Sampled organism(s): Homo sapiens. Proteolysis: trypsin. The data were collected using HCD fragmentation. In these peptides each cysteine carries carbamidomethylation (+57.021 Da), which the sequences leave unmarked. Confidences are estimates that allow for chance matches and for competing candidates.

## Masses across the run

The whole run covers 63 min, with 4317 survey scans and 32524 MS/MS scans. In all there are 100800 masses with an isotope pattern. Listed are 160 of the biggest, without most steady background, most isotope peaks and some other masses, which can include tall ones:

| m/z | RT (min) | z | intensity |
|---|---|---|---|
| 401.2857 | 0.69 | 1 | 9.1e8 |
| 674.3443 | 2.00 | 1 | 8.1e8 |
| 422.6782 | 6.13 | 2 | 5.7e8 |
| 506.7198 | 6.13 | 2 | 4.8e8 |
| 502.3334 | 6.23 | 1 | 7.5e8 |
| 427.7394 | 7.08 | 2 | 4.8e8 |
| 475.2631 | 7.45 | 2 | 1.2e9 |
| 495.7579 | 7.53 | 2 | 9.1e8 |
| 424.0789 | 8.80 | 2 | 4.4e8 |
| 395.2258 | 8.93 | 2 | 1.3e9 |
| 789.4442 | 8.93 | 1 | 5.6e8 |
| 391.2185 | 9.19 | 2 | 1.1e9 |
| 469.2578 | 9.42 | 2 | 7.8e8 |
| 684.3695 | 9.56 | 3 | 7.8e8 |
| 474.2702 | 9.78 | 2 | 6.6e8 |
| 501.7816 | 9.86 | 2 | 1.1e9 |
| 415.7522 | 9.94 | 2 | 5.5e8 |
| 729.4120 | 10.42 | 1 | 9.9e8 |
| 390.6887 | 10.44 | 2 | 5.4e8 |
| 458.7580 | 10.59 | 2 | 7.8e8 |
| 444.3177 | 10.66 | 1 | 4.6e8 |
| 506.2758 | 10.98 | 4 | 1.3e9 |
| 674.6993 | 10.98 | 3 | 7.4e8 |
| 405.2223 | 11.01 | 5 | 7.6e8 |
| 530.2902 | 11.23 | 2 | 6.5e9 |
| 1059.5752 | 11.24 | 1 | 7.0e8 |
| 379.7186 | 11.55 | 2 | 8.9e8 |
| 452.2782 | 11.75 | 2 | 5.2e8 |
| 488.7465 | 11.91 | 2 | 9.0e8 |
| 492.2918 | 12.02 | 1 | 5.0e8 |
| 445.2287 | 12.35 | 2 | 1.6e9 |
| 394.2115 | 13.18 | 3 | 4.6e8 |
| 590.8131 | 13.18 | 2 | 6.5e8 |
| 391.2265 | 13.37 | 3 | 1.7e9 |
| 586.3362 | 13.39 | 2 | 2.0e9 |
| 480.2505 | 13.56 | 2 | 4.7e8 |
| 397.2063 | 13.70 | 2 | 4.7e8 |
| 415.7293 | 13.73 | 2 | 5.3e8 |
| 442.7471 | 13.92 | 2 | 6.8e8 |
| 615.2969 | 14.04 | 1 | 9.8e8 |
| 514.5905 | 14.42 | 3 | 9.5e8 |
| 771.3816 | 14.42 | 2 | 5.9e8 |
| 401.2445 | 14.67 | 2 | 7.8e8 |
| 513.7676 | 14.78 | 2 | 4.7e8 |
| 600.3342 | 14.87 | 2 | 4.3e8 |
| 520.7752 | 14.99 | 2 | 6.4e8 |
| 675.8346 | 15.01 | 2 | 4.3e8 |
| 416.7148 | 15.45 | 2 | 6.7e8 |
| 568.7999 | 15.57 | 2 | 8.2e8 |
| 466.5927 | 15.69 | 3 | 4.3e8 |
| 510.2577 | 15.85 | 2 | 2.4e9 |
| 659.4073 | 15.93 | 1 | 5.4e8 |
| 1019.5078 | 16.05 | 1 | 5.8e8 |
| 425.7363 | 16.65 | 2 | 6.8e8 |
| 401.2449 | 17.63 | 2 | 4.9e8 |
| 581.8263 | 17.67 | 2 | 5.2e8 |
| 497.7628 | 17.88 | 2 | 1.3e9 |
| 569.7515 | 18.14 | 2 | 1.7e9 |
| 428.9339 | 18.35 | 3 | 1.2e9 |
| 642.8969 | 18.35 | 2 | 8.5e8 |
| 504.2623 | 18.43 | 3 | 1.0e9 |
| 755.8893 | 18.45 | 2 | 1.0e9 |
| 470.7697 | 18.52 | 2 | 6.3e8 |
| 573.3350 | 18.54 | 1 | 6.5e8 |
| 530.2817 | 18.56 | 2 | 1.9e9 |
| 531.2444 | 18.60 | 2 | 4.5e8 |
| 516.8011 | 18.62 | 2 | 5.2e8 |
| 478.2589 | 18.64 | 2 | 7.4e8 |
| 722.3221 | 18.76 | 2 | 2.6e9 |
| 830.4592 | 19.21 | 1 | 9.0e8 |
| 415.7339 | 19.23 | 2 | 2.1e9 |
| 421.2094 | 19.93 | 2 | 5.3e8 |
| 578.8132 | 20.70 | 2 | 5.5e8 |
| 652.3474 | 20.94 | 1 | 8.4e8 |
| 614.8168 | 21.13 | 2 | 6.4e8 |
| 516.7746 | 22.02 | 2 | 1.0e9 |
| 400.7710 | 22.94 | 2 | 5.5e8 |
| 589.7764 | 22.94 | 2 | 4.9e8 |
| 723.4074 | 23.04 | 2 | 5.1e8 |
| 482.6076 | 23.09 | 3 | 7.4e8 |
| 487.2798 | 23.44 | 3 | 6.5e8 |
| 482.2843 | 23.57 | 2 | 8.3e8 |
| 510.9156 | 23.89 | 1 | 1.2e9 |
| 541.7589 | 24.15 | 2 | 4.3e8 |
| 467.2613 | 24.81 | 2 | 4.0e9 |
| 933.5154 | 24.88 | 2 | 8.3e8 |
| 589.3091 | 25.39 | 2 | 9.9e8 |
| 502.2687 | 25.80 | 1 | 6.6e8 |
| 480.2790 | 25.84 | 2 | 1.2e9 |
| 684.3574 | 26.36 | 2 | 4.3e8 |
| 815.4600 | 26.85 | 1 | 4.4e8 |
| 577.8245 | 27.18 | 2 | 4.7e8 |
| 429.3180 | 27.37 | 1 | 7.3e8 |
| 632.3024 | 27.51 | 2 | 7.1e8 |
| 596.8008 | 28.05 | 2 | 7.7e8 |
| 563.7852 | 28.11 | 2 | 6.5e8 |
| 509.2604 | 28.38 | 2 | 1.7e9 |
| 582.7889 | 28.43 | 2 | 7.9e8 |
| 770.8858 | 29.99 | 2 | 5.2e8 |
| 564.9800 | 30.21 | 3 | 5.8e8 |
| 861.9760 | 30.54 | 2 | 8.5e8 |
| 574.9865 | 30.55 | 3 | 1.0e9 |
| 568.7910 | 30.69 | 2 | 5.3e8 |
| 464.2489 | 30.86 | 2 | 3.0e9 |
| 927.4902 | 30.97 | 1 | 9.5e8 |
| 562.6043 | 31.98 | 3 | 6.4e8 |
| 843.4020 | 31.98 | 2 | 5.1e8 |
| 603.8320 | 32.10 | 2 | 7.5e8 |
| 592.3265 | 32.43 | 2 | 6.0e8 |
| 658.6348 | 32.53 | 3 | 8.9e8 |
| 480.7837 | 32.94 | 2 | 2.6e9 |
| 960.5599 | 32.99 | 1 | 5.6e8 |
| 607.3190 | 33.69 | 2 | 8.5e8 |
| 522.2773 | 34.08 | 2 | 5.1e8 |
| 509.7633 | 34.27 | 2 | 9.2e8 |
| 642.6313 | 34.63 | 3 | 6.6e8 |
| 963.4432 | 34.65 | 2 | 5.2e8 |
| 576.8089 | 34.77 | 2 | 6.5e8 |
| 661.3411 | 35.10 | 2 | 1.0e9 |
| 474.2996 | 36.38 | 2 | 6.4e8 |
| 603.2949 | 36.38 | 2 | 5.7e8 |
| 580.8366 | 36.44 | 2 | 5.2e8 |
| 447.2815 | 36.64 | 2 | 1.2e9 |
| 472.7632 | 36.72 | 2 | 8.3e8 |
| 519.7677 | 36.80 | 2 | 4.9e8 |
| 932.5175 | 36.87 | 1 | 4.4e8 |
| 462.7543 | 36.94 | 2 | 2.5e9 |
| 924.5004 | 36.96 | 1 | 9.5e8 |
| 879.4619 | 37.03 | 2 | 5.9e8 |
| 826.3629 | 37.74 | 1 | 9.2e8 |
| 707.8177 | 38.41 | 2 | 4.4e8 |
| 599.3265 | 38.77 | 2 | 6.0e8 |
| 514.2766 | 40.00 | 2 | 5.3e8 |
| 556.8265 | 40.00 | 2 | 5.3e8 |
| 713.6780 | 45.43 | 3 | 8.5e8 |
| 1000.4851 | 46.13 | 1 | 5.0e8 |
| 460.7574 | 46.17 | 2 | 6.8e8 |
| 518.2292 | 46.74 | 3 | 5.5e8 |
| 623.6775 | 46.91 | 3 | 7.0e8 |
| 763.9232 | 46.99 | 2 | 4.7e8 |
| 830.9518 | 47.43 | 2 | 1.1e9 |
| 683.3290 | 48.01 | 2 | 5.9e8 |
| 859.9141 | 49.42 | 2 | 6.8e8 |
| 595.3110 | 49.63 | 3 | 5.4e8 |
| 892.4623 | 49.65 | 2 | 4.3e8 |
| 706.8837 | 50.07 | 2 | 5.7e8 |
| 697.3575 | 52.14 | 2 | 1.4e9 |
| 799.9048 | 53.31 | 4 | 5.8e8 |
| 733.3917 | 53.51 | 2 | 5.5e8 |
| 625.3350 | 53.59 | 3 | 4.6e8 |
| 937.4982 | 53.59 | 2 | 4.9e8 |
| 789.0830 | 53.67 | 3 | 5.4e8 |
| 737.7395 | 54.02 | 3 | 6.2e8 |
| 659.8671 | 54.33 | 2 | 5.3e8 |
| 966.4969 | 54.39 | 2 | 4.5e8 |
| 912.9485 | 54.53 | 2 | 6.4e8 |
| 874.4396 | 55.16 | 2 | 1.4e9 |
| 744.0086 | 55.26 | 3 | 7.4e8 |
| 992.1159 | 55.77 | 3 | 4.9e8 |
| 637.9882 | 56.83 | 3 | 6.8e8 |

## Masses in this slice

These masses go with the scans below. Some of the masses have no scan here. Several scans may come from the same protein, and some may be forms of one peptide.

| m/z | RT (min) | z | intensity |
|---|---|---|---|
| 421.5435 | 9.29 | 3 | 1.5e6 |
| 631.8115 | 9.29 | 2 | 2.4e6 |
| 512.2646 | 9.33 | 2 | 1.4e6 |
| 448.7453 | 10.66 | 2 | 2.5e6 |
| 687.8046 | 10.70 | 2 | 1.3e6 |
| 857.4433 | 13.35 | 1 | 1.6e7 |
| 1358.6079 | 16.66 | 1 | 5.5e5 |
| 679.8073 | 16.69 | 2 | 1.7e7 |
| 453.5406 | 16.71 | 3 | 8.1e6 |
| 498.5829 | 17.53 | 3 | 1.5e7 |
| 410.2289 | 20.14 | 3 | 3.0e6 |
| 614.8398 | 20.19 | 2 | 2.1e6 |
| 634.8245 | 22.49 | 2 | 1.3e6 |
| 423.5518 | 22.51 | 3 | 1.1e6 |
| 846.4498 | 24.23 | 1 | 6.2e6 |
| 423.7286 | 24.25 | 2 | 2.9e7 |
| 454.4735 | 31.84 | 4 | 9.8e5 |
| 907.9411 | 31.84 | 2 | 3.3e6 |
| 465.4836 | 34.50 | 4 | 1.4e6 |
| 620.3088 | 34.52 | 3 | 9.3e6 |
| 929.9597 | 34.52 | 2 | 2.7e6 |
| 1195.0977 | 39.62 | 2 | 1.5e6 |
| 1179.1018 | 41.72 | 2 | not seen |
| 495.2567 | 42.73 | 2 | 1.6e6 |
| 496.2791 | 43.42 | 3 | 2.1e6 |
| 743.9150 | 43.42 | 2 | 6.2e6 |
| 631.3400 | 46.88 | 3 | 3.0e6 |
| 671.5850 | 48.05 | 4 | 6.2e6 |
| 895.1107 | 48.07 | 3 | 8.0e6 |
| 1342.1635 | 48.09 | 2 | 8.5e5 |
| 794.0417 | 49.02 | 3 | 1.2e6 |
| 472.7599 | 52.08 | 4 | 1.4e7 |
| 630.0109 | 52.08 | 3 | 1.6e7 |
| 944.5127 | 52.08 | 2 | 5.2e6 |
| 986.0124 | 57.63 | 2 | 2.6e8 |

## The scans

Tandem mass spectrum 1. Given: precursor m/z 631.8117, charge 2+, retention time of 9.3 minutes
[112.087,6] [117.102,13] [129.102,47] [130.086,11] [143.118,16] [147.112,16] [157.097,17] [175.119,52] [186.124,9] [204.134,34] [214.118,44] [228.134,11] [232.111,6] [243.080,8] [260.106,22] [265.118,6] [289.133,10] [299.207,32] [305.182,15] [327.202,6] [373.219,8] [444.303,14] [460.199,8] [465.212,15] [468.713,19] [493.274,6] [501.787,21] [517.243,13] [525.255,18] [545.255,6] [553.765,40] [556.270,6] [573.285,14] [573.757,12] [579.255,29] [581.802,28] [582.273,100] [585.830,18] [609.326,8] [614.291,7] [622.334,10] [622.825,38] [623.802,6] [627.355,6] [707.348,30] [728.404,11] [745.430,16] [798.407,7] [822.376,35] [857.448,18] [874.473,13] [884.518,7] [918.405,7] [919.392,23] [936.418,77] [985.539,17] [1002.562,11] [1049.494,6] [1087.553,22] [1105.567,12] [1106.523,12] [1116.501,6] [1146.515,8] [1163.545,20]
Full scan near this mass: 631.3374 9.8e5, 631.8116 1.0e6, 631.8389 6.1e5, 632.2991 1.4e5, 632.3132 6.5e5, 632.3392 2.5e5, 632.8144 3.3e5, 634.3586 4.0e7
Ion assignments:
147.11: y1+
204.13: y2+
305.18: y3+
465.21: y4+
579.26: y5+
707.35: y6+
822.38: y7+
936.42: y8+
468.71: y8++
1049.49: y9+
525.26: y9++
1106.52: y10+
553.77: y10++
1163.55: y11+
582.27: y11++
157.10: b2+
214.12: b3+
327.20: b4+
556.27: b6+
798.41: b8+
1116.50: b11+
130.09: y1-NH3+
918.41: y8-H2O+
919.39: y8-NH3+
460.20: y8-NH3++
545.26: y10-NH3++
1146.52: y11-NH3+
573.76: y11-NH3++
129.10: a2+
186.12: a3+
299.21: a4+
228.13: LN internal
Top hit: VGGLNDKNCTGK (prob. 99%)
Protein: NAD(P)H oxidoreductase RTN4IP1, mitochondrial (RTN4IP1, Q8WWV3)

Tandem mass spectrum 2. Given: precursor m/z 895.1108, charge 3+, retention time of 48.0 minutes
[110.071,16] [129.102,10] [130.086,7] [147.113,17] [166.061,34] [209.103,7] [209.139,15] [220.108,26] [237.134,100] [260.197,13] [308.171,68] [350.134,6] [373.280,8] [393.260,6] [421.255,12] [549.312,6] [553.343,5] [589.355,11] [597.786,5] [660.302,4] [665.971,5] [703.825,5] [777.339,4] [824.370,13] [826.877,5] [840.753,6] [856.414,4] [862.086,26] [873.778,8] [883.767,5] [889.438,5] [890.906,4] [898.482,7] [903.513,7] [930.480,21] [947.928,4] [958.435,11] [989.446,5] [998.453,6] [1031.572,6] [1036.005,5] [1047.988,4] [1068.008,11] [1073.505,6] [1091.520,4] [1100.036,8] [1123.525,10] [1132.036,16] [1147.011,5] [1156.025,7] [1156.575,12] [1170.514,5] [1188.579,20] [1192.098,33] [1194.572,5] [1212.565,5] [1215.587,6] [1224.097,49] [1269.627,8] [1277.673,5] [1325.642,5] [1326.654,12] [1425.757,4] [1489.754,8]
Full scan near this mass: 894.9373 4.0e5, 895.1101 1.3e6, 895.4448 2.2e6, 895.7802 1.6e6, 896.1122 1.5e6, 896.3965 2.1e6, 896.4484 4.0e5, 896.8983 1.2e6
Ion assignments:
147.11: y1+
260.20: y2+
373.28: y3+
589.36: y5+
903.51: y8+
1031.57: y9+
1277.67: y11+
1489.75: y13+
930.48: y16++
1068.01: y18++
1132.04: y19++
1188.58: y20++
1224.10: y21++
862.09: y22+++
237.13: b2+
308.17: b3+
421.26: b4+
549.31: b5+
824.37: b7+
1194.57: b10+
597.79: b10++
703.83: b12++
777.34: b13++
826.88: b14++
890.91: b15++
947.93: b16++
998.45: b17++
1047.99: b18++
1156.03: b20++
1212.57: b21++
129.10: y1-H2O+
130.09: y1-NH3+
1425.76: y13-CH4SO+
898.48: y16-CH4SO++
1036.01: y18-CH4SO++
1100.04: y19-CH4SO++
1123.53: y19-NH3++
1156.58: y20-CH4SO++
1192.10: y21-CH4SO++
1215.59: y21-NH3++
989.45: b17-H2O++
1147.01: b20-H2O++
209.14: a2+
393.26: a4+
873.78: precursor-CH4SO+++
889.44: precursor-NH3+++
209.10: HA internal
110.07: H immonium
Top hit: VHAIQCDVRDPDM(ox)VQNTVSELIK (prob. 99%)
Protein: 2,4-dienoyl-CoA reductase [(3E)-enoyl-CoA-producing], mitochondrial (DECR1, Q16698)

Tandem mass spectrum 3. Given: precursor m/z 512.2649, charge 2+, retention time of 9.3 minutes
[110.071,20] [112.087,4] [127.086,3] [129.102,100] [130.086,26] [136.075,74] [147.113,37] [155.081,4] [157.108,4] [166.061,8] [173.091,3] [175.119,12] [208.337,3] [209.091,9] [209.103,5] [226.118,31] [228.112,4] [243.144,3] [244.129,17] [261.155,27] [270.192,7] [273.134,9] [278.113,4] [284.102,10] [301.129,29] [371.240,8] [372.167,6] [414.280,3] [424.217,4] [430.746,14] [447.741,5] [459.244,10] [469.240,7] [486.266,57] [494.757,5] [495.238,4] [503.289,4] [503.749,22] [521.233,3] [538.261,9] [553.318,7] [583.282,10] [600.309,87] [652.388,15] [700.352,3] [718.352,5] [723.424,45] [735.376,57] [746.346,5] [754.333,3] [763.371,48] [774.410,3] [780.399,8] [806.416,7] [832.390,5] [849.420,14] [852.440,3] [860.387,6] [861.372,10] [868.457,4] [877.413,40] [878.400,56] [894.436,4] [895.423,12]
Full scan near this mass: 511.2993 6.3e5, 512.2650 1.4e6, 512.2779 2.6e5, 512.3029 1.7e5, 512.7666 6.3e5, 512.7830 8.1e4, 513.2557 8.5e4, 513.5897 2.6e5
Ion assignments:
147.11: y1+
261.16: y2+
424.22: y3+
538.26: y4+
754.33: y6+
270.19: b2+
371.24: b3+
486.27: b4+
600.31: b5+
763.37: b6+
877.41: b7+
129.10: y1-H2O+
130.09: y1-NH3+
243.14: y2-H2O+
244.13: y2-NH3+
521.23: y4-NH3+
469.24: b4-NH3+
583.28: b5-NH3+
746.35: b6-NH3+
860.39: b7-NH3+
735.38: a6+
849.42: a7+
503.75: precursor-NH3++
278.11: NY internal
112.09: R-NH3 immonium
136.08: Y immonium
Top hit: RLTDNYNK (prob. 99%)
Protein: Plexin-D1 (PLXND1, Q9Y4D7)
Probably co-isolated: YHAVLQHR (2+, m/z 512.28): y1+ 175.12, b2+ 301.13, b3+ 372.17, y4+ 553.32, y5+ 652.39, y6+ 723.42

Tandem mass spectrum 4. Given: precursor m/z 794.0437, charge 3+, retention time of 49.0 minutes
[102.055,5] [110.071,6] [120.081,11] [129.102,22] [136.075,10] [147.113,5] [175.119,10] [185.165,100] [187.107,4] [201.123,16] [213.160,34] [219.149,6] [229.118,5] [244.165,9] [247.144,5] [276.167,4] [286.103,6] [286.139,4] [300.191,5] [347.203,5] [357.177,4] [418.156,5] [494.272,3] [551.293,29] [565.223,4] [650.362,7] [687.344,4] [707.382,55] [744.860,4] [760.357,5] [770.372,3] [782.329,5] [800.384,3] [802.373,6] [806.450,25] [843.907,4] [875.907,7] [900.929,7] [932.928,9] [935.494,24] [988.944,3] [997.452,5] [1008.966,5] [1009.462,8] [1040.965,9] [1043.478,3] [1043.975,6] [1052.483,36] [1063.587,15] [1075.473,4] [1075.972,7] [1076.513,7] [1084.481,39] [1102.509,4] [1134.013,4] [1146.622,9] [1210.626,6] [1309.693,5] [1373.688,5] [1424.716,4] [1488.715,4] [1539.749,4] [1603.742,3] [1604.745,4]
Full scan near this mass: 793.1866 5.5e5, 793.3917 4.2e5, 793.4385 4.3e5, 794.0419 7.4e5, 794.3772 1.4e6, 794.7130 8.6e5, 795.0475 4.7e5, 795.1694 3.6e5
Ion assignments:
175.12: y1+
276.17: y2+
347.20: y3+
494.27: y4+
551.29: y5+
650.36: y6+
707.38: y7+
806.45: y8+
935.49: y9+
1063.59: y10+
1210.63: y11+
1373.69: y12+
687.34: y12++
1488.72: y13+
744.86: y13++
1603.74: y14+
802.37: y14++
875.91: y15++
932.93: y16++
997.45: y17++
1040.97: y18++
1084.48: y19++
1134.01: y20++
213.16: b2+
300.19: b3+
1146.62: y11-CH4SO+
1309.69: y12-CH4SO+
1424.72: y13-CH4SO+
1539.75: y14-CH4SO+
770.37: y14-CH4SO++
843.91: y15-CH4SO++
900.93: y16-CH4SO++
988.94: y17-NH3++
1008.97: y18-CH4SO++
1052.48: y19-CH4SO++
1075.47: y19-H2O++
1075.97: y19-NH3++
760.36: b7-NH3+
1043.98: b19-H2O++
185.17: a2+
187.11: VS internal
201.12: EV-CO internal
229.12: EV internal
286.14: EVG internal
418.16: SSEN internal
102.06: E immonium
120.08: F immonium
136.08: Y immonium
1009.46: y18-CH4SO++ isotope
1604.75: y14+ isotope
Top hit: LVSSENFDDYM(ox)KEVGVGFATR (prob. 99%)
Protein: Fatty acid-binding protein, adipocyte (FABP4, P15090)

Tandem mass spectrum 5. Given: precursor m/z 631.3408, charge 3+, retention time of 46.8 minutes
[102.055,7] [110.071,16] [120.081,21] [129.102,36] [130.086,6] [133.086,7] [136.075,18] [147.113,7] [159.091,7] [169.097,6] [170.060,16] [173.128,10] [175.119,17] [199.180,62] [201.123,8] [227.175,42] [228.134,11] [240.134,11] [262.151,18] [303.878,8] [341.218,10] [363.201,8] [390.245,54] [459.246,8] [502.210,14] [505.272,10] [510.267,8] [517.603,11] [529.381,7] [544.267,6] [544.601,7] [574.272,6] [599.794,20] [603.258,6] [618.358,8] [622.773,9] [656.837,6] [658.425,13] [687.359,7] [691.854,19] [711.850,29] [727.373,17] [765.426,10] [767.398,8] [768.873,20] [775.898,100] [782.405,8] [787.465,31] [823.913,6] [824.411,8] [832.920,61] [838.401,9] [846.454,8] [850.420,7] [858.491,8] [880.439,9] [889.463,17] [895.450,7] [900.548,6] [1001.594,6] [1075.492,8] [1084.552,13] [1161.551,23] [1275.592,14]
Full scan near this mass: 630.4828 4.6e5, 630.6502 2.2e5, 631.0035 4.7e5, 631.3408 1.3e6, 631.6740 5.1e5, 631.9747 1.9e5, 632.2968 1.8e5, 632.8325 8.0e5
Ion assignments:
147.11: y1+
529.38: y4+
658.43: y5+
787.47: y6+
900.55: y7+
1001.59: y8+
782.41: y12++
846.45: y13++
201.12: b2+
129.10: y1-H2O+
130.09: y1-NH3+
544.27: b9-H2O++
173.13: a2+
102.06: E immonium
159.09: W immonium
Top hit: VTKEQW(kyn)DTIEELIRK (prob. 35%)
Protein: 2,4-dienoyl-CoA reductase [(3E)-enoyl-CoA-producing], mitochondrial (DECR1, Q16698), if the peptide is right

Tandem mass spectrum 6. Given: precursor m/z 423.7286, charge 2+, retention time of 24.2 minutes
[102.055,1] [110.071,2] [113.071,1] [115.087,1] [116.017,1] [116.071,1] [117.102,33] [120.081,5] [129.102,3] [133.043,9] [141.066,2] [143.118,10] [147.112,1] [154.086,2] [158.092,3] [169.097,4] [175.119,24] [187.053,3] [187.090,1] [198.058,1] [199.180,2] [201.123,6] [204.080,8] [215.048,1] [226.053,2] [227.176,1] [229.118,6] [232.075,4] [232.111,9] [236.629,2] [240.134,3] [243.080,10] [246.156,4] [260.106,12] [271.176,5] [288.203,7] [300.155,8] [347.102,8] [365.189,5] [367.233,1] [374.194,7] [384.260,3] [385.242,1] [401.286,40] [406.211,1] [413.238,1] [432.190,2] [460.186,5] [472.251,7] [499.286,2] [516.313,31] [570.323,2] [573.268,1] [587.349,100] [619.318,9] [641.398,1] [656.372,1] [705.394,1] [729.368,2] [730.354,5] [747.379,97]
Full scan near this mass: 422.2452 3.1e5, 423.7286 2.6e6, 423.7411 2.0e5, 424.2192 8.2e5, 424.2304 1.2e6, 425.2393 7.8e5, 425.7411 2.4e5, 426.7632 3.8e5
Ion assignments:
175.12: y1+
288.20: y2+
401.29: y3+
516.31: y4+
587.35: y5+
747.38: y6+
374.19: y6++
260.11: b2+
158.09: y1-NH3+
271.18: y2-NH3+
384.26: y3-NH3+
499.29: y4-NH3+
570.32: y5-NH3+
729.37: y6-H2O+
730.35: y6-NH3+
365.19: y6-H2O++
232.11: a2+
199.18: LI-CO internal
201.12: DL-CO internal
204.08: CA-CO internal
227.18: LI internal
229.12: DL internal
232.08: CA internal
300.16: ADL internal
347.10: CAD internal
413.24: ADLI internal
460.19: CADL internal
133.04: C(cam) immonium
Top hit: VCADLIR (prob. 99%)
Protein: Small ribosomal subunit protein uS10 (RPS20, P60866)

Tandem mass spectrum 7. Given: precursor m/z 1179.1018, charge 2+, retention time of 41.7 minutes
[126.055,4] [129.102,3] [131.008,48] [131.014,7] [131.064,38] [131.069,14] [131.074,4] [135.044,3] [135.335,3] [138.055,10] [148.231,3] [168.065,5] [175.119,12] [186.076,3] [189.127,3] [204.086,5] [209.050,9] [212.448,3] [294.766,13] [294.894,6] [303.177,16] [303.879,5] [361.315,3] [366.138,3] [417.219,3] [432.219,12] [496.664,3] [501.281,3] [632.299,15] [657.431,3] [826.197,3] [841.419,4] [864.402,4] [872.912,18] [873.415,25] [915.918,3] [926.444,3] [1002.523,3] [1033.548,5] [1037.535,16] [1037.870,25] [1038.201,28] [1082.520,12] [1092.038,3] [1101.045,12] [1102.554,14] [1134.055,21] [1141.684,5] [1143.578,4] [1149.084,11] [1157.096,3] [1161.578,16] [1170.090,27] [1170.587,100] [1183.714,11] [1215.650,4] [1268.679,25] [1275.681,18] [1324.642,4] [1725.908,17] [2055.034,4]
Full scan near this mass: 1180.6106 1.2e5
Ion assignments:
175.12: y1+
303.18: y3+
432.22: y4+
632.30: y6+
1082.52: y10+
1324.64: y12+
1101.05: y19++
1033.55: b8+
1275.68: b10+
1725.91: b14+
2055.03: b17+
1092.04: b19++
1170.09: precursor-H2O++
1170.59: precursor-NH3++
Top hit: RLQQHIQELEAHLEAEEGAR (prob. 90%)
Protein: Myosin-14 (MYH14, Q7Z406)

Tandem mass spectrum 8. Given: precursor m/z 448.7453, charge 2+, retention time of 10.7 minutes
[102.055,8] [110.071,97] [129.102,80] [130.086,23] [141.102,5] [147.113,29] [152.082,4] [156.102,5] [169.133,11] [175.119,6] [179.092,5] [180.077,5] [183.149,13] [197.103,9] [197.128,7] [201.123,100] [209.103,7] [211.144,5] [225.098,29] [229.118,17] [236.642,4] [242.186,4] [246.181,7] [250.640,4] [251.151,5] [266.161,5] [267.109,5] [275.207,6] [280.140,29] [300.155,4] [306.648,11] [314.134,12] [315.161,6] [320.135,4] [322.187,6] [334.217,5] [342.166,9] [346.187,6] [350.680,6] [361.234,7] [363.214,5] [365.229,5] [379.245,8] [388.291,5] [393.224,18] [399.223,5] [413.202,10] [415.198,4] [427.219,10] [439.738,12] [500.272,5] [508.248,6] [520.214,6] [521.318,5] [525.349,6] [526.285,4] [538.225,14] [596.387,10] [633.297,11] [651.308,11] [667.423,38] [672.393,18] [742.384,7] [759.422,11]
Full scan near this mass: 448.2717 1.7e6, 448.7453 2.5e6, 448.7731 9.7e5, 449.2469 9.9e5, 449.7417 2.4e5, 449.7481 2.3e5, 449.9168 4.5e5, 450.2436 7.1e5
Ion assignments:
147.11: y1+
246.18: y2+
672.39: y6+
759.42: y7+
225.10: b2+
538.23: b5+
651.31: b6+
129.10: y1-H2O+
130.09: y1-NH3+
520.21: b5-H2O+
633.30: b6-H2O+
197.10: a2+
439.74: precursor-H2O++
314.13: PSE internal
427.22: PSEI internal
526.29: PSEIV internal
102.06: E immonium
110.07: H immonium
Top hit: HSPSEIVK (prob. 98%)
Protein: Small ribosomal subunit protein uS10 (RPS20, P60866)

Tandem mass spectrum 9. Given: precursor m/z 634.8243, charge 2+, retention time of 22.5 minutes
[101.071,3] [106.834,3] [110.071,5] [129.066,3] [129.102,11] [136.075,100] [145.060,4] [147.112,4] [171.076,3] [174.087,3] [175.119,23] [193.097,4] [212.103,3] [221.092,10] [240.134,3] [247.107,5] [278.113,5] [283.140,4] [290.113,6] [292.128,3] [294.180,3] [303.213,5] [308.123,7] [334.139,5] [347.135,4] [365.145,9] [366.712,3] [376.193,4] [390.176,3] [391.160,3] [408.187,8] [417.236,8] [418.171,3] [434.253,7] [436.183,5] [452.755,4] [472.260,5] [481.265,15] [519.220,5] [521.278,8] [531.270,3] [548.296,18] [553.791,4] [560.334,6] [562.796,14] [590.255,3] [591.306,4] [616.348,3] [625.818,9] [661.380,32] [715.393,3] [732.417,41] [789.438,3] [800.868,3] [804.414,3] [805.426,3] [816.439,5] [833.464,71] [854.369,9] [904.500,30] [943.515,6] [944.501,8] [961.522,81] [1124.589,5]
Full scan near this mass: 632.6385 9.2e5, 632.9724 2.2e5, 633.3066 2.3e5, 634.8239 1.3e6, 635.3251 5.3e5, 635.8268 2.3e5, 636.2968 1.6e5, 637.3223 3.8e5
Ion assignments:
175.12: y1+
303.21: y2+
434.25: y3+
548.30: y4+
661.38: y5+
732.42: y6+
366.71: y6++
833.46: y7+
417.24: y7++
904.50: y8+
452.76: y8++
961.52: y9+
481.27: y9++
1124.59: y10+
562.80: y10++
591.31: y11++
145.06: b2+
308.12: b3+
365.15: b4+
436.18: b5+
531.27: y4-NH3+
715.39: y6-NH3+
816.44: y7-NH3+
943.52: y9-H2O+
944.50: y9-NH3+
472.26: y9-H2O++
553.79: y10-H2O++
290.11: b3-H2O+
347.14: b4-H2O+
418.17: b5-H2O+
519.22: b6-H2O+
590.26: b7-H2O+
408.19: a5+
625.82: precursor-H2O++
101.07: GA-CO internal
129.07: GA internal
193.10: GY-CO internal
221.09: GY internal
278.11: GYG internal
292.13: YGA internal
136.08: Y immonium
Top hit: SGYGATALNMKR (prob. 99%)
Protein: NAD(P)H oxidoreductase RTN4IP1, mitochondrial (RTN4IP1, Q8WWV3)

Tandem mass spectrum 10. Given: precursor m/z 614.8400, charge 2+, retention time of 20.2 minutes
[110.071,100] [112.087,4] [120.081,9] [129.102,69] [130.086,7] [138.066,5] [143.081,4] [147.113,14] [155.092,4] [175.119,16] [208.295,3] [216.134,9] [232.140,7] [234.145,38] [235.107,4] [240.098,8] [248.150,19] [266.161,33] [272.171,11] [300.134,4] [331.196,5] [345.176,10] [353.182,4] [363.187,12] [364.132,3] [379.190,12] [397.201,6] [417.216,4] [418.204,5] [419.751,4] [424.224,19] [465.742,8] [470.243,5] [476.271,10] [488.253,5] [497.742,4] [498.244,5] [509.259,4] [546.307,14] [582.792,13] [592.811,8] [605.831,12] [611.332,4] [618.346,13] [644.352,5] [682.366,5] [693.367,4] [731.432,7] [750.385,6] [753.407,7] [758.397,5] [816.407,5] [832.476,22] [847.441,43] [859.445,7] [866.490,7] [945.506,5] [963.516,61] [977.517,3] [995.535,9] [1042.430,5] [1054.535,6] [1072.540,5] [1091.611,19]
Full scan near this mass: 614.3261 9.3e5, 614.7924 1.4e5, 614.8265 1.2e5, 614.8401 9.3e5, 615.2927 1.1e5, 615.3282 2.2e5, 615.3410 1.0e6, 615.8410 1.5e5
Ion assignments:
147.11: y1+
234.15: y2+
363.19: y3+
476.27: y4+
618.35: y6+
731.43: y7+
832.48: y8+
963.52: y9+
1091.61: y10+
546.31: y10++
266.16: b2+
397.20: b3+
498.24: b4+
611.33: b5+
682.37: b6+
753.41: b7+
866.49: b8+
995.54: b9+
129.10: y1-H2O+
130.09: y1-NH3+
216.13: y2-H2O+
345.18: y3-H2O+
945.51: y9-H2O+
248.15: b2-H2O+
379.19: b3-H2O+
977.52: b9-H2O+
605.83: precursor-H2O++
143.08: AA internal
417.22: MTIA internal
110.07: H immonium
Top hit: HKMTIAALESK (prob. 99%)
Protein: Myosin-14 (MYH14, Q7Z406)

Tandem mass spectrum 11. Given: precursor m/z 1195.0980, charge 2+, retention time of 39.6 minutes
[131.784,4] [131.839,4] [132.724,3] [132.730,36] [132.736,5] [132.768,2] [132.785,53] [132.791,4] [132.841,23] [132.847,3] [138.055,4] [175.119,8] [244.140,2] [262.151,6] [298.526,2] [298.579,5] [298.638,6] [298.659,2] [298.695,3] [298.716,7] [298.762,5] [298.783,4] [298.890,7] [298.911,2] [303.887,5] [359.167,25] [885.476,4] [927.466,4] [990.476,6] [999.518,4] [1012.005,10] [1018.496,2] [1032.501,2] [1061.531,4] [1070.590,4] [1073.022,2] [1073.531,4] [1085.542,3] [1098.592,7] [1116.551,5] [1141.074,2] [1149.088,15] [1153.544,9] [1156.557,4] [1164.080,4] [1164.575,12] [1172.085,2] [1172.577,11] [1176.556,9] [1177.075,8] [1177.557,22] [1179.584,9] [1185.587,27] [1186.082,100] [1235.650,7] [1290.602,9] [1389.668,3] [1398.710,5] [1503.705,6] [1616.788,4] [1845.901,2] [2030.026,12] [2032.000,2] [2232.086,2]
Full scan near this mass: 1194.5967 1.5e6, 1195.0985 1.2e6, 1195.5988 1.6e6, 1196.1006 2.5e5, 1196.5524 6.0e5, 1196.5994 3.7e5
Ion assignments:
175.12: y1+
262.15: y2+
990.48: y9+
1153.54: y10+
1290.60: y11+
1389.67: y12+
1503.71: y13+
1616.79: y14+
1845.90: y16+
2030.03: y18+
1073.02: y19++
244.14: b2+
359.17: b3+
885.48: b8+
999.52: b9+
1098.59: b10+
1235.65: b11+
1398.71: b12+
927.47: b17++
1070.59: a10+
1185.59: precursor-H2O++
1186.08: precursor-NH3++
1073.53: y19++ isotope
Top hit: SRDALTQINVHYGGVQNLCSR picked at isotope +1 (prob. 98%)
Protein: Plasma membrane calcium-transporting ATPase 4 (ATP2B4, P23634)

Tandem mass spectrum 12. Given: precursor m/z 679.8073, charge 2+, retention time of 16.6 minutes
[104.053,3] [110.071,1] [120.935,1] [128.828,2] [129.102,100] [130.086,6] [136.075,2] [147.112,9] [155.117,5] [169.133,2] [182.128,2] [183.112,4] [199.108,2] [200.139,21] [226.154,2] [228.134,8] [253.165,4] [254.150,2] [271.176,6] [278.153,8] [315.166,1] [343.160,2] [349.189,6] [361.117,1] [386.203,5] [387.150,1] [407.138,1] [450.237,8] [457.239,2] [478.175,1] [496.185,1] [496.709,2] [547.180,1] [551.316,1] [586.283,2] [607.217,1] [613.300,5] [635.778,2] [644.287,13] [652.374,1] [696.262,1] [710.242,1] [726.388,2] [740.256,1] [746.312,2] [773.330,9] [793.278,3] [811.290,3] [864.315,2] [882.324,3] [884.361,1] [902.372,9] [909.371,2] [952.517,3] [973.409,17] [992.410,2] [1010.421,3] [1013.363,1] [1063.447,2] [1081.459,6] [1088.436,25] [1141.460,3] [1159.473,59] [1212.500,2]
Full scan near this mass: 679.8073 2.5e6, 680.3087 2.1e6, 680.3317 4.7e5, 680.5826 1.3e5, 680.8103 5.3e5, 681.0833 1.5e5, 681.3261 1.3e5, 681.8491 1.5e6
Ion assignments:
147.11: y1+
278.15: y2+
349.19: y3+
450.24: y4+
613.30: y5+
773.33: y6+
902.37: y7+
973.41: y8+
1088.44: y9+
1159.47: y10+
644.29: y11++
200.14: b2+
271.18: b3+
386.20: b4+
457.24: b5+
586.28: b6+
746.31: b7+
909.37: b8+
1010.42: b9+
1081.46: b10+
1212.50: b11+
129.10: y1-H2O+
130.09: y1-NH3+
884.36: y7-H2O+
1141.46: y10-H2O+
635.78: y11-NH3++
182.13: b2-H2O+
183.11: b2-NH3+
253.17: b3-H2O+
254.15: b3-NH3+
992.41: b9-H2O+
496.71: b9-H2O++
1063.45: b10-H2O+
315.17: KAD internal
361.12: AEC internal
387.15: ADAE internal
496.19: CYTA internal
104.05: M immonium
136.08: Y immonium
Top hit: AKADAECYTAMK (prob. 99%)
Protein: Erlin-2 (ERLIN2, O94905)

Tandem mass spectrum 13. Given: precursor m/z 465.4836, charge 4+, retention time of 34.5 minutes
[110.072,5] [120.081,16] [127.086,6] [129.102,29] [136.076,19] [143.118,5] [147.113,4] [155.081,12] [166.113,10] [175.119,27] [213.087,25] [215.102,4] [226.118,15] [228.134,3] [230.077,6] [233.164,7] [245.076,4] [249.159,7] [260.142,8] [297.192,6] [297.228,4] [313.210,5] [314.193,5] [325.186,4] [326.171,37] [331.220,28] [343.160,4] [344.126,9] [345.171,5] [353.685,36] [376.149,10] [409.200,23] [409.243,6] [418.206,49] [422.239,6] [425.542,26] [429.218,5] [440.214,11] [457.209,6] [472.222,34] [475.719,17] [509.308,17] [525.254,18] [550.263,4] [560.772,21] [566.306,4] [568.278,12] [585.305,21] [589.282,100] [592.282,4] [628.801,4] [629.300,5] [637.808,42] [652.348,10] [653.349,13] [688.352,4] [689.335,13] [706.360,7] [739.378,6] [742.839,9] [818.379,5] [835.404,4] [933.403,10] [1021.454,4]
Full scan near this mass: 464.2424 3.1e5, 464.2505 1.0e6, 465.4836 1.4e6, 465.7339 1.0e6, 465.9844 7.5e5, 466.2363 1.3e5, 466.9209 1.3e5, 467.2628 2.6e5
Ion assignments:
175.12: y1+
331.22: y2+
166.11: y2++
706.36: y5+
353.69: y5++
835.40: y6+
418.21: y6++
475.72: y7++
525.25: y8++
560.77: y9++
589.28: y10++
637.81: y11++
425.54: y11+++
260.14: b2+
472.22: b4+
585.31: b5+
739.38: b7+
313.21: y2-H2O+
314.19: y2-NH3+
429.22: y3-NH3+
592.28: y4-NH3+
688.35: y5-H2O+
689.34: y5-NH3+
345.17: y5-NH3++
818.38: y6-NH3+
409.20: y6-H2O++
933.40: y7-NH3+
628.80: y11-H2O++
629.30: y11-NH3++
568.28: b5-NH3+
127.09: PG-CO internal
155.08: PG internal
213.09: PD internal
215.10: VD internal
226.12: PGA internal
228.13: GAV internal
245.08: DE internal
325.19: PGAV internal
326.17: PDL internal
343.16: GAVD internal
344.13: MPD internal
376.15: PYD internal
440.21: PGAVD internal
457.21: MPDL internal
136.08: Y immonium
Top hit: KMPDLPGAVDEPYDRR (prob. 99%)
Protein: Kynurenine--oxoglutarate transaminase 1 (KYAT1, Q16773)

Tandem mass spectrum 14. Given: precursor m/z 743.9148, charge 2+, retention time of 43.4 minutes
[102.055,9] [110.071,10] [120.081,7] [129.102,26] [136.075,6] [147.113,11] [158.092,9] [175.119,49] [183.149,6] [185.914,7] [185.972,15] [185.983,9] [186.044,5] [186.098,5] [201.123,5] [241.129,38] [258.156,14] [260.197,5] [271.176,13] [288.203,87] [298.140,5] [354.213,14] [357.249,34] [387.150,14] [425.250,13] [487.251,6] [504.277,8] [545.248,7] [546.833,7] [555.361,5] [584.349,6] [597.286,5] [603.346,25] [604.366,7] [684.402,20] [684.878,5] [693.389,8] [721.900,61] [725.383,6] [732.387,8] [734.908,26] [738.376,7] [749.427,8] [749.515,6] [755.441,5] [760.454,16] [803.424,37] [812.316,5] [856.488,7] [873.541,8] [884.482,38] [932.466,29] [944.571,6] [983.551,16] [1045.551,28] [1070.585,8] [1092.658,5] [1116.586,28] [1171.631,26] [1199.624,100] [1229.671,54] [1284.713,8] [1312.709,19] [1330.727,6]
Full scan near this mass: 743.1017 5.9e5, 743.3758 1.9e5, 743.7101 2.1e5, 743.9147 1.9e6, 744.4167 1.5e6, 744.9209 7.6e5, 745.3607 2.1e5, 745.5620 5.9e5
Ion assignments:
175.12: y1+
288.20: y2+
504.28: y4+
603.35: y5+
732.39: y6+
803.42: y7+
932.47: y8+
1045.55: y9+
1116.59: y10+
1229.67: y11+
693.39: y12++
258.16: b2+
555.36: b5+
684.40: b6+
755.44: b7+
884.48: b8+
983.55: b9+
1070.59: b10+
1199.62: b11+
1312.71: b12+
158.09: y1-NH3+
271.18: y2-NH3+
487.25: y4-NH3+
684.88: y12-NH3++
241.13: b2-NH3+
354.21: b3-NH3+
425.25: b4-NH3+
856.49: a8+
1171.63: a11+
1284.71: a12+
734.91: precursor-H2O++
102.06: E immonium
Top hit: TRLALEAEVSELR (prob. 99%)
Protein: Myosin-14 (MYH14, Q7Z406)

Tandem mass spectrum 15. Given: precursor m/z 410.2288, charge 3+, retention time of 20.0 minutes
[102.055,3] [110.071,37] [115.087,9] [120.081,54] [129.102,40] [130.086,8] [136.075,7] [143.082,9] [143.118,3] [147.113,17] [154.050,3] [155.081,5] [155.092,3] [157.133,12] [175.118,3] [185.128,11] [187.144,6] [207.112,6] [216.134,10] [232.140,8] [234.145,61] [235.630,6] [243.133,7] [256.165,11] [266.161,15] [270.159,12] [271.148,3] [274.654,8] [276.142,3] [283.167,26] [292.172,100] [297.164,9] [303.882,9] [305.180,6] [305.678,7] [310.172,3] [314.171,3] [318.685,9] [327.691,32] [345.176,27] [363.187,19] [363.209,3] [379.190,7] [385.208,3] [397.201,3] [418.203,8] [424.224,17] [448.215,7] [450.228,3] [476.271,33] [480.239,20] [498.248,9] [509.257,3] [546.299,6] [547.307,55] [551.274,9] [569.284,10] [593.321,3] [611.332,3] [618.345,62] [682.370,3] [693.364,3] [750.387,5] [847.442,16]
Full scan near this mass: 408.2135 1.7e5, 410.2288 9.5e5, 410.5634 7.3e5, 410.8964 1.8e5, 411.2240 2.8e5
The same neutral mass as scan 10, in a different charge state and at about the same time. Shared peaks include scan 10's b4+, b5+, b6+, y1+, y2+, y3+, y4+ and y6+.
Ion assignments:
147.11: y1+
234.15: y2+
363.19: y3+
476.27: y4+
547.31: y5+
618.35: y6+
266.16: b2+
397.20: b3+
498.25: b4+
611.33: b5+
682.37: b6+
129.10: y1-H2O+
130.09: y1-NH3+
216.13: y2-H2O+
345.18: y3-H2O+
379.19: b3-H2O+
480.24: b4-H2O+
593.32: b5-H2O+
297.16: b5-H2O++
115.09: AA-CO internal
143.08: AA internal
157.13: IA-CO internal
185.13: IA internal
243.13: LE internal
256.17: IAA internal
314.17: ALE internal
385.21: AALE internal
102.06: E immonium
110.07: H immonium
Top hit: HKMTIAALESK (prob. 99%)
Protein: Myosin-14 (MYH14, Q7Z406)
Probably co-isolated: FSM(ox)PGFKGEGR (3+, m/z 410.20): y1+ 175.12, y2+ 232.14, y4+ 418.20, y5+ 546.30, y6+ 693.36, y7+ 750.39, y8+ 847.44

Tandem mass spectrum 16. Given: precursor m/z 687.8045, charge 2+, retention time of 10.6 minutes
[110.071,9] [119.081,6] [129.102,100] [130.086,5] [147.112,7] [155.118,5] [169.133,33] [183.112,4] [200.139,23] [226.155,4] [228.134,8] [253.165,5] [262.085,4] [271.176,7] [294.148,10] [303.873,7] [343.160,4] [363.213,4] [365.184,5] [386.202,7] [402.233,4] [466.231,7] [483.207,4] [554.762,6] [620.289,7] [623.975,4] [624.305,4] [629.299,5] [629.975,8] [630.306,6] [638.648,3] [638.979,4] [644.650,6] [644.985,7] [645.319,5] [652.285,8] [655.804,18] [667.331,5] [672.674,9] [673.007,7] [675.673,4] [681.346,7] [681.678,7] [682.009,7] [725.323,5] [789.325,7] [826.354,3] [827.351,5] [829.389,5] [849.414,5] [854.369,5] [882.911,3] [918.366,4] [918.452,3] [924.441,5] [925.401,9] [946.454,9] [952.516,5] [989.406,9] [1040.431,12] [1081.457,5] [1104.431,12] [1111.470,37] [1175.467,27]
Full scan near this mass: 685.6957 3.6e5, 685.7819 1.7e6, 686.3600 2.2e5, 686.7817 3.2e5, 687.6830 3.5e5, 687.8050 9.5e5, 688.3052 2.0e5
Relative to scan 12, this peptide measures about 15.99 Da heavier. Shared peaks include that scan's b2+, b3+, b4+, b10+ and y1+. Shifted by that mass: scan 12's y2+ to 294.15, y3+ to 365.18, y4+ to 466.23, y5+ to 629.30, y6+ to 789.33.
Ion assignments:
147.11: y1+
294.15: y2+
365.18: y3+
466.23: y4+
629.30: y5+
789.33: y6+
918.37: y7+
989.41: y8+
1104.43: y9+
1175.47: y10+
652.29: y11++
200.14: b2+
271.18: b3+
386.20: b4+
1081.46: b10+
129.10: y1-H2O+
130.09: y1-NH3+
402.23: y4-CH4SO+
725.32: y6-CH4SO+
854.37: y7-CH4SO+
925.40: y8-CH4SO+
1040.43: y9-CH4SO+
1111.47: y10-CH4SO+
620.29: y11-CH4SO++
183.11: b2-NH3+
253.17: b3-H2O+
655.80: precursor-CH4SO++
Top hit: AKADAECYTAM(ox)K (prob. 99%)
Protein: Erlin-2 (ERLIN2, O94905)

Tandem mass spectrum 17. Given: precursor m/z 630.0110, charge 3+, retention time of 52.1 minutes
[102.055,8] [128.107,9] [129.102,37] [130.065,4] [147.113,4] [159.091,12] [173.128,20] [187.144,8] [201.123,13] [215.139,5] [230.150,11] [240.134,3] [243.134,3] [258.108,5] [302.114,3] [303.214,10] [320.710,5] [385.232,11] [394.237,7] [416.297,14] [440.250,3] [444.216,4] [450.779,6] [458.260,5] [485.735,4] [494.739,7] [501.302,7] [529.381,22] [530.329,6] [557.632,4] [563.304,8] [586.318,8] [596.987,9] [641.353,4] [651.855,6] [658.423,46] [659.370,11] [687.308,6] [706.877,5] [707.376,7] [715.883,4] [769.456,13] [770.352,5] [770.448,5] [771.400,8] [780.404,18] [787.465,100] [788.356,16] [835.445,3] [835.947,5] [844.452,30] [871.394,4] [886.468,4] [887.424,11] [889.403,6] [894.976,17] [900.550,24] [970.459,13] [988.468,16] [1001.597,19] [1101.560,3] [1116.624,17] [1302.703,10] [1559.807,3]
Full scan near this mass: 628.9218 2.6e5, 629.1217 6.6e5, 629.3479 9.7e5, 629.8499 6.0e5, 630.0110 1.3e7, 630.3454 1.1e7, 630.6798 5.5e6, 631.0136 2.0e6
Ion assignments:
147.11: y1+
303.21: y2+
416.30: y3+
529.38: y4+
658.42: y5+
787.47: y6+
394.24: y6++
900.55: y7+
450.78: y7++
1001.60: y8+
501.30: y8++
1116.62: y9+
1302.70: y10+
651.86: y10++
715.88: y11++
1559.81: y12+
780.40: y12++
844.45: y13++
563.30: y13+++
894.98: y14++
596.99: y14+++
201.12: b2+
458.26: b4+
586.32: b5+
887.42: b7+
444.22: b7++
988.47: b8+
494.74: b8++
1101.56: b9+
129.10: y1-H2O+
320.71: y5-H2O++
769.46: y6-H2O+
385.23: y6-H2O++
706.88: y11-H2O++
707.38: y11-NH3++
771.40: y12-H2O++
835.45: y13-H2O++
835.95: y13-NH3++
886.47: y14-NH3++
440.25: b4-H2O+
970.46: b8-H2O+
485.74: b8-H2O++
173.13: a2+
187.14: TI-CO internal
215.14: TI internal
230.15: TK internal
243.13: IE internal
258.11: EQ internal
302.11: WD internal
102.06: E immonium
159.09: W immonium
Top hit: VTKEQWDTIEELIRK (prob. 99%)
Protein: 2,4-dienoyl-CoA reductase [(3E)-enoyl-CoA-producing], mitochondrial (DECR1, Q16698)

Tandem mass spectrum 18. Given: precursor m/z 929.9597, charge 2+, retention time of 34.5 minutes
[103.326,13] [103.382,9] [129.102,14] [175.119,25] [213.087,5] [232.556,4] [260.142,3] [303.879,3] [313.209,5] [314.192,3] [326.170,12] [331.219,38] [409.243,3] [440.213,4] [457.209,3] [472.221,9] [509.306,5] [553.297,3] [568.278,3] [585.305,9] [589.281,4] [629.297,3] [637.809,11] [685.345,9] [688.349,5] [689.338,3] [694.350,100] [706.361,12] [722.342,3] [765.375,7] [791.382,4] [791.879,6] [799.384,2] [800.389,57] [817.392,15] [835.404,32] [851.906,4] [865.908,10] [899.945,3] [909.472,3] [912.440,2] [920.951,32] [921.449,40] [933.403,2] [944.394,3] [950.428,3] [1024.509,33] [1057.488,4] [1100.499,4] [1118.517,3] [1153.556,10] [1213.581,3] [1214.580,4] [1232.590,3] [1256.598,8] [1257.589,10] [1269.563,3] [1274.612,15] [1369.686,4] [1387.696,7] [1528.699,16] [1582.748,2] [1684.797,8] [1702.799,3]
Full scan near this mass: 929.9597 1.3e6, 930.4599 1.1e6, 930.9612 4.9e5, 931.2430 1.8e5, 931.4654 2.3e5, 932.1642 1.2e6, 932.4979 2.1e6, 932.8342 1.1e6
The same neutral mass as scan 13, at another charge and at about the same time. Shared peaks include that scan's b4+, b5+, y1+, y2+, y5+, y6+, y10++ and y11++.
Ion assignments:
175.12: y1+
331.22: y2+
706.36: y5+
835.40: y6+
950.43: y7+
589.28: y10++
1274.61: y11+
637.81: y11++
1387.70: y12+
694.35: y12++
800.39: y14++
865.91: y15++
260.14: b2+
472.22: b4+
585.31: b5+
1024.51: b10+
1153.56: b11+
1528.70: b14+
1684.80: b15+
313.21: y2-H2O+
314.19: y2-NH3+
688.35: y5-H2O+
689.34: y5-NH3+
817.39: y6-H2O+
933.40: y7-NH3+
1256.60: y11-H2O+
1257.59: y11-NH3+
629.30: y11-NH3++
1369.69: y12-H2O+
685.35: y12-H2O++
1582.75: y14-NH3+
791.38: y14-H2O++
791.88: y14-NH3++
568.28: b5-NH3+
1232.59: b12-H2O+
920.95: precursor-H2O++
921.45: precursor-NH3++
213.09: PD internal
326.17: PDL internal
440.21: PGAVD internal
457.21: MPDL internal
Top hit: KMPDLPGAVDEPYDRR (prob. 99%)
Protein: Kynurenine--oxoglutarate transaminase 1 (KYAT1, Q16773)

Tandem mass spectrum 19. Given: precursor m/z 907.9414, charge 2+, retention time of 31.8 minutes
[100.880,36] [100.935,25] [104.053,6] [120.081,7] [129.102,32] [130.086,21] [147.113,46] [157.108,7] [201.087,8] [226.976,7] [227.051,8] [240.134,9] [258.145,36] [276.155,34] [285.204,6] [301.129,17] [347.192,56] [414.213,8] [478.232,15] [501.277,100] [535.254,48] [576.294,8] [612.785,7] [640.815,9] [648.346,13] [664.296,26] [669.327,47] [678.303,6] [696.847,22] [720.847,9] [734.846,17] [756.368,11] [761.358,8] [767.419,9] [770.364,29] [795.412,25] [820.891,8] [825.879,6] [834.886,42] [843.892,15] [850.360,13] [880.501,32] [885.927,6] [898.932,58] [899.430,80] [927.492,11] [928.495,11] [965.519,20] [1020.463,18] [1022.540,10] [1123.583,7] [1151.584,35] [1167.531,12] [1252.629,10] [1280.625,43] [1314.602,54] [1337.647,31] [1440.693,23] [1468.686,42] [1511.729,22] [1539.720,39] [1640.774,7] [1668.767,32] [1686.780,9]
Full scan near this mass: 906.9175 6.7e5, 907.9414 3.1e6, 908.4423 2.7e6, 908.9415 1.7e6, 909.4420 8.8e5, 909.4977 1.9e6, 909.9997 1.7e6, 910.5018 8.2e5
Ion assignments:
147.11: y1+
276.16: y2+
347.19: y3+
478.23: y4+
535.25: y5+
664.30: y6+
850.36: y8+
1020.46: y10+
1167.53: y11+
1314.60: y12+
285.20: b2+
501.28: b4+
648.35: b5+
795.41: b6+
965.52: b8+
1022.54: b9+
1151.58: b10+
576.29: b10++
1280.63: b11+
640.82: b11++
1337.65: b12+
669.33: b12++
1468.69: b13+
734.85: b13++
1539.72: b14+
770.36: b14++
1668.77: b15+
834.89: b15++
129.10: y1-H2O+
130.09: y1-NH3+
258.15: y2-H2O+
1640.77: y15-H2O+
820.89: y15-H2O++
761.36: b14-H2O++
825.88: b15-H2O++
767.42: a6+
1123.58: a10+
1252.63: a11+
1440.69: a13+
1511.73: a14+
898.93: precursor-H2O++
899.43: precursor-NH3++
201.09: AE internal
104.05: M immonium
120.08: F immonium
Top hit: RKTDFFIGGEEGMAEK (prob. 98%)
Protein: Nuclear migration protein nudC (NUDC, Q9Y266)

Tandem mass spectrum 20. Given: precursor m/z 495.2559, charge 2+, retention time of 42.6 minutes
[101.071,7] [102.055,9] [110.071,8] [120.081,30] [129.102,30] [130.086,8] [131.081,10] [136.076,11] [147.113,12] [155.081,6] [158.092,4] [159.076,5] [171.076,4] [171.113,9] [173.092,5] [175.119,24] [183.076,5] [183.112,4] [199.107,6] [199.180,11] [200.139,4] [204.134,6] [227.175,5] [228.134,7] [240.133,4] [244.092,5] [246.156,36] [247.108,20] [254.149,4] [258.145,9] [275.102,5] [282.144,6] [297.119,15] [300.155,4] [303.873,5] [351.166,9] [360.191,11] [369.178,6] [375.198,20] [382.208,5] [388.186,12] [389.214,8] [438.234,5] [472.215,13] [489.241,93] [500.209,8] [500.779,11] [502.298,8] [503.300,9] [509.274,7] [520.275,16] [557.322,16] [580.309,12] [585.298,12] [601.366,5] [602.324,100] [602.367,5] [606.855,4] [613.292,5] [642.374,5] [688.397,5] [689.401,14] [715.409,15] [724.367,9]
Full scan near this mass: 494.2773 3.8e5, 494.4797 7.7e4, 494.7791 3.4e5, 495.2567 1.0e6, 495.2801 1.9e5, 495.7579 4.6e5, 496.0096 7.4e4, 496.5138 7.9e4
Ion assignments:
175.12: y1+
246.16: y2+
375.20: y3+
489.24: y4+
602.32: y5+
715.41: y6+
275.10: b2+
388.19: b3+
158.09: y1-NH3+
472.22: y4-NH3+
585.30: y5-NH3+
247.11: a2+
360.19: a3+
199.18: IL-CO internal
200.14: LN-CO internal
227.18: IL internal
228.13: LN internal
244.09: NE internal
101.07: Q immonium
102.06: E immonium
136.08: Y immonium
Top hit: (pyro)-QYILNEAR (prob. 99%)
Protein: LYR motif-containing protein 1 (LYRM1, O43325)

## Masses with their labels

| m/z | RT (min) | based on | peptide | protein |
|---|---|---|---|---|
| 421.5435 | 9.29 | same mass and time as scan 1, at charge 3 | VGGLNDKNCTGK | RTN4IP1 |
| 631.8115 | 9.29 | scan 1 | VGGLNDKNCTGK | RTN4IP1 |
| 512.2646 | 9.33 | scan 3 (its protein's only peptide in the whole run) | RLTDNYNK | PLXND1 (rests on one peptide) |
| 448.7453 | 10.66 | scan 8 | HSPSEIVK | RPS20 |
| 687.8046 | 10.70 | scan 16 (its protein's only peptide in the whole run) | AKADAECYTAM(ox)K | ERLIN2 (rests on one peptide) |
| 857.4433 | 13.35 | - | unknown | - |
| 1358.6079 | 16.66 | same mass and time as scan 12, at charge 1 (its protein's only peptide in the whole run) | AKADAECYTAMK | ERLIN2 (rests on one peptide) |
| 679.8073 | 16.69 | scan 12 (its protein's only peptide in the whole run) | AKADAECYTAMK | ERLIN2 (rests on one peptide) |
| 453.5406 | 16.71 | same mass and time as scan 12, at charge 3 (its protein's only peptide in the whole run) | AKADAECYTAMK | ERLIN2 (rests on one peptide) |
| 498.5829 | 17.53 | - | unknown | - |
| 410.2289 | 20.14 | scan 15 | HKMTIAALESK | MYH14 |
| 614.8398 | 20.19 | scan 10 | HKMTIAALESK | MYH14 |
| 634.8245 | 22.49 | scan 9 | SGYGATALNMKR | RTN4IP1 |
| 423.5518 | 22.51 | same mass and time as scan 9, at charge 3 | SGYGATALNMKR | RTN4IP1 |
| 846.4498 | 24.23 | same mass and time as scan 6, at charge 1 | VCADLIR | RPS20 |
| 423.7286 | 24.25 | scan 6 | VCADLIR | RPS20 |
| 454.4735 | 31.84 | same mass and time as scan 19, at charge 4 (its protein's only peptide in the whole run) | RKTDFFIGGEEGMAEK | NUDC (rests on one peptide) |
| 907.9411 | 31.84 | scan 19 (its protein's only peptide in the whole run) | RKTDFFIGGEEGMAEK | NUDC (rests on one peptide) |
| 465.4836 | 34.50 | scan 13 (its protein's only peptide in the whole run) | KMPDLPGAVDEPYDRR | KYAT1 (rests on one peptide) |
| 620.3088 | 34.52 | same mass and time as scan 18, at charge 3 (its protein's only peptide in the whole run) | KMPDLPGAVDEPYDRR | KYAT1 (rests on one peptide) |
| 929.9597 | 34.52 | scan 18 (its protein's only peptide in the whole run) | KMPDLPGAVDEPYDRR | KYAT1 (rests on one peptide) |
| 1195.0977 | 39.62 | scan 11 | SRDALTQINVHYGGVQNLCSR picked at isotope +1 | ATP2B4 |
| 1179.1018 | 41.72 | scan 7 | RLQQHIQELEAHLEAEEGAR | MYH14 |
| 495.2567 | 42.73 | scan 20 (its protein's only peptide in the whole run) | (pyro)-QYILNEAR | LYRM1 (rests on one peptide) |
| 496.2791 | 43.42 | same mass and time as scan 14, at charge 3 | TRLALEAEVSELR | MYH14 |
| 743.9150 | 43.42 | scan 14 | TRLALEAEVSELR | MYH14 |
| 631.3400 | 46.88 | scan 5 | VTKEQW(kyn)DTIEELIRK (only a guess) | DECR1, if the peptide is right |
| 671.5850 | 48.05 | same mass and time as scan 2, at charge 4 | VHAIQCDVRDPDM(ox)VQNTVSELIK | DECR1 |
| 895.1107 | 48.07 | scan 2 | VHAIQCDVRDPDM(ox)VQNTVSELIK | DECR1 |
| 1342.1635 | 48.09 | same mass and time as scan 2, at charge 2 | VHAIQCDVRDPDM(ox)VQNTVSELIK | DECR1 |
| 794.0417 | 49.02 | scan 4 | LVSSENFDDYM(ox)KEVGVGFATR | FABP4 |
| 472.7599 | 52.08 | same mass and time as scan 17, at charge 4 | VTKEQWDTIEELIRK | DECR1 |
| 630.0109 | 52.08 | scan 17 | VTKEQWDTIEELIRK | DECR1 |
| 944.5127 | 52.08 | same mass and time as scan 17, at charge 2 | VTKEQWDTIEELIRK | DECR1 |
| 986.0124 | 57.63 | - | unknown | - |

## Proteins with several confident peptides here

- Scans 1 and 9: 2 peptides of NAD(P)H oxidoreductase RTN4IP1, mitochondrial (RTN4IP1, Q8WWV3). These scans cover residues 92-103 and 195-206 of its 396 residues.
- Scans 2 and 17: 2 peptides of 2,4-dienoyl-CoA reductase [(3E)-enoyl-CoA-producing], mitochondrial (DECR1, Q16698). These scans cover residues 111-133 and 317-331 of its 335 residues. Scan 5 may belong here too.
- Scans 6 and 8: 2 peptides of Small ribosomal subunit protein uS10 (RPS20, P60866). These scans cover residues 35-41 and 92-99 of its 119 residues.
- Scans 7, 10, 14 and 15: 3 peptides of Myosin-14 (MYH14, Q7Z406). These scans cover residues 964-983, 1242-1254 and 1829-1839 of its 1995 residues.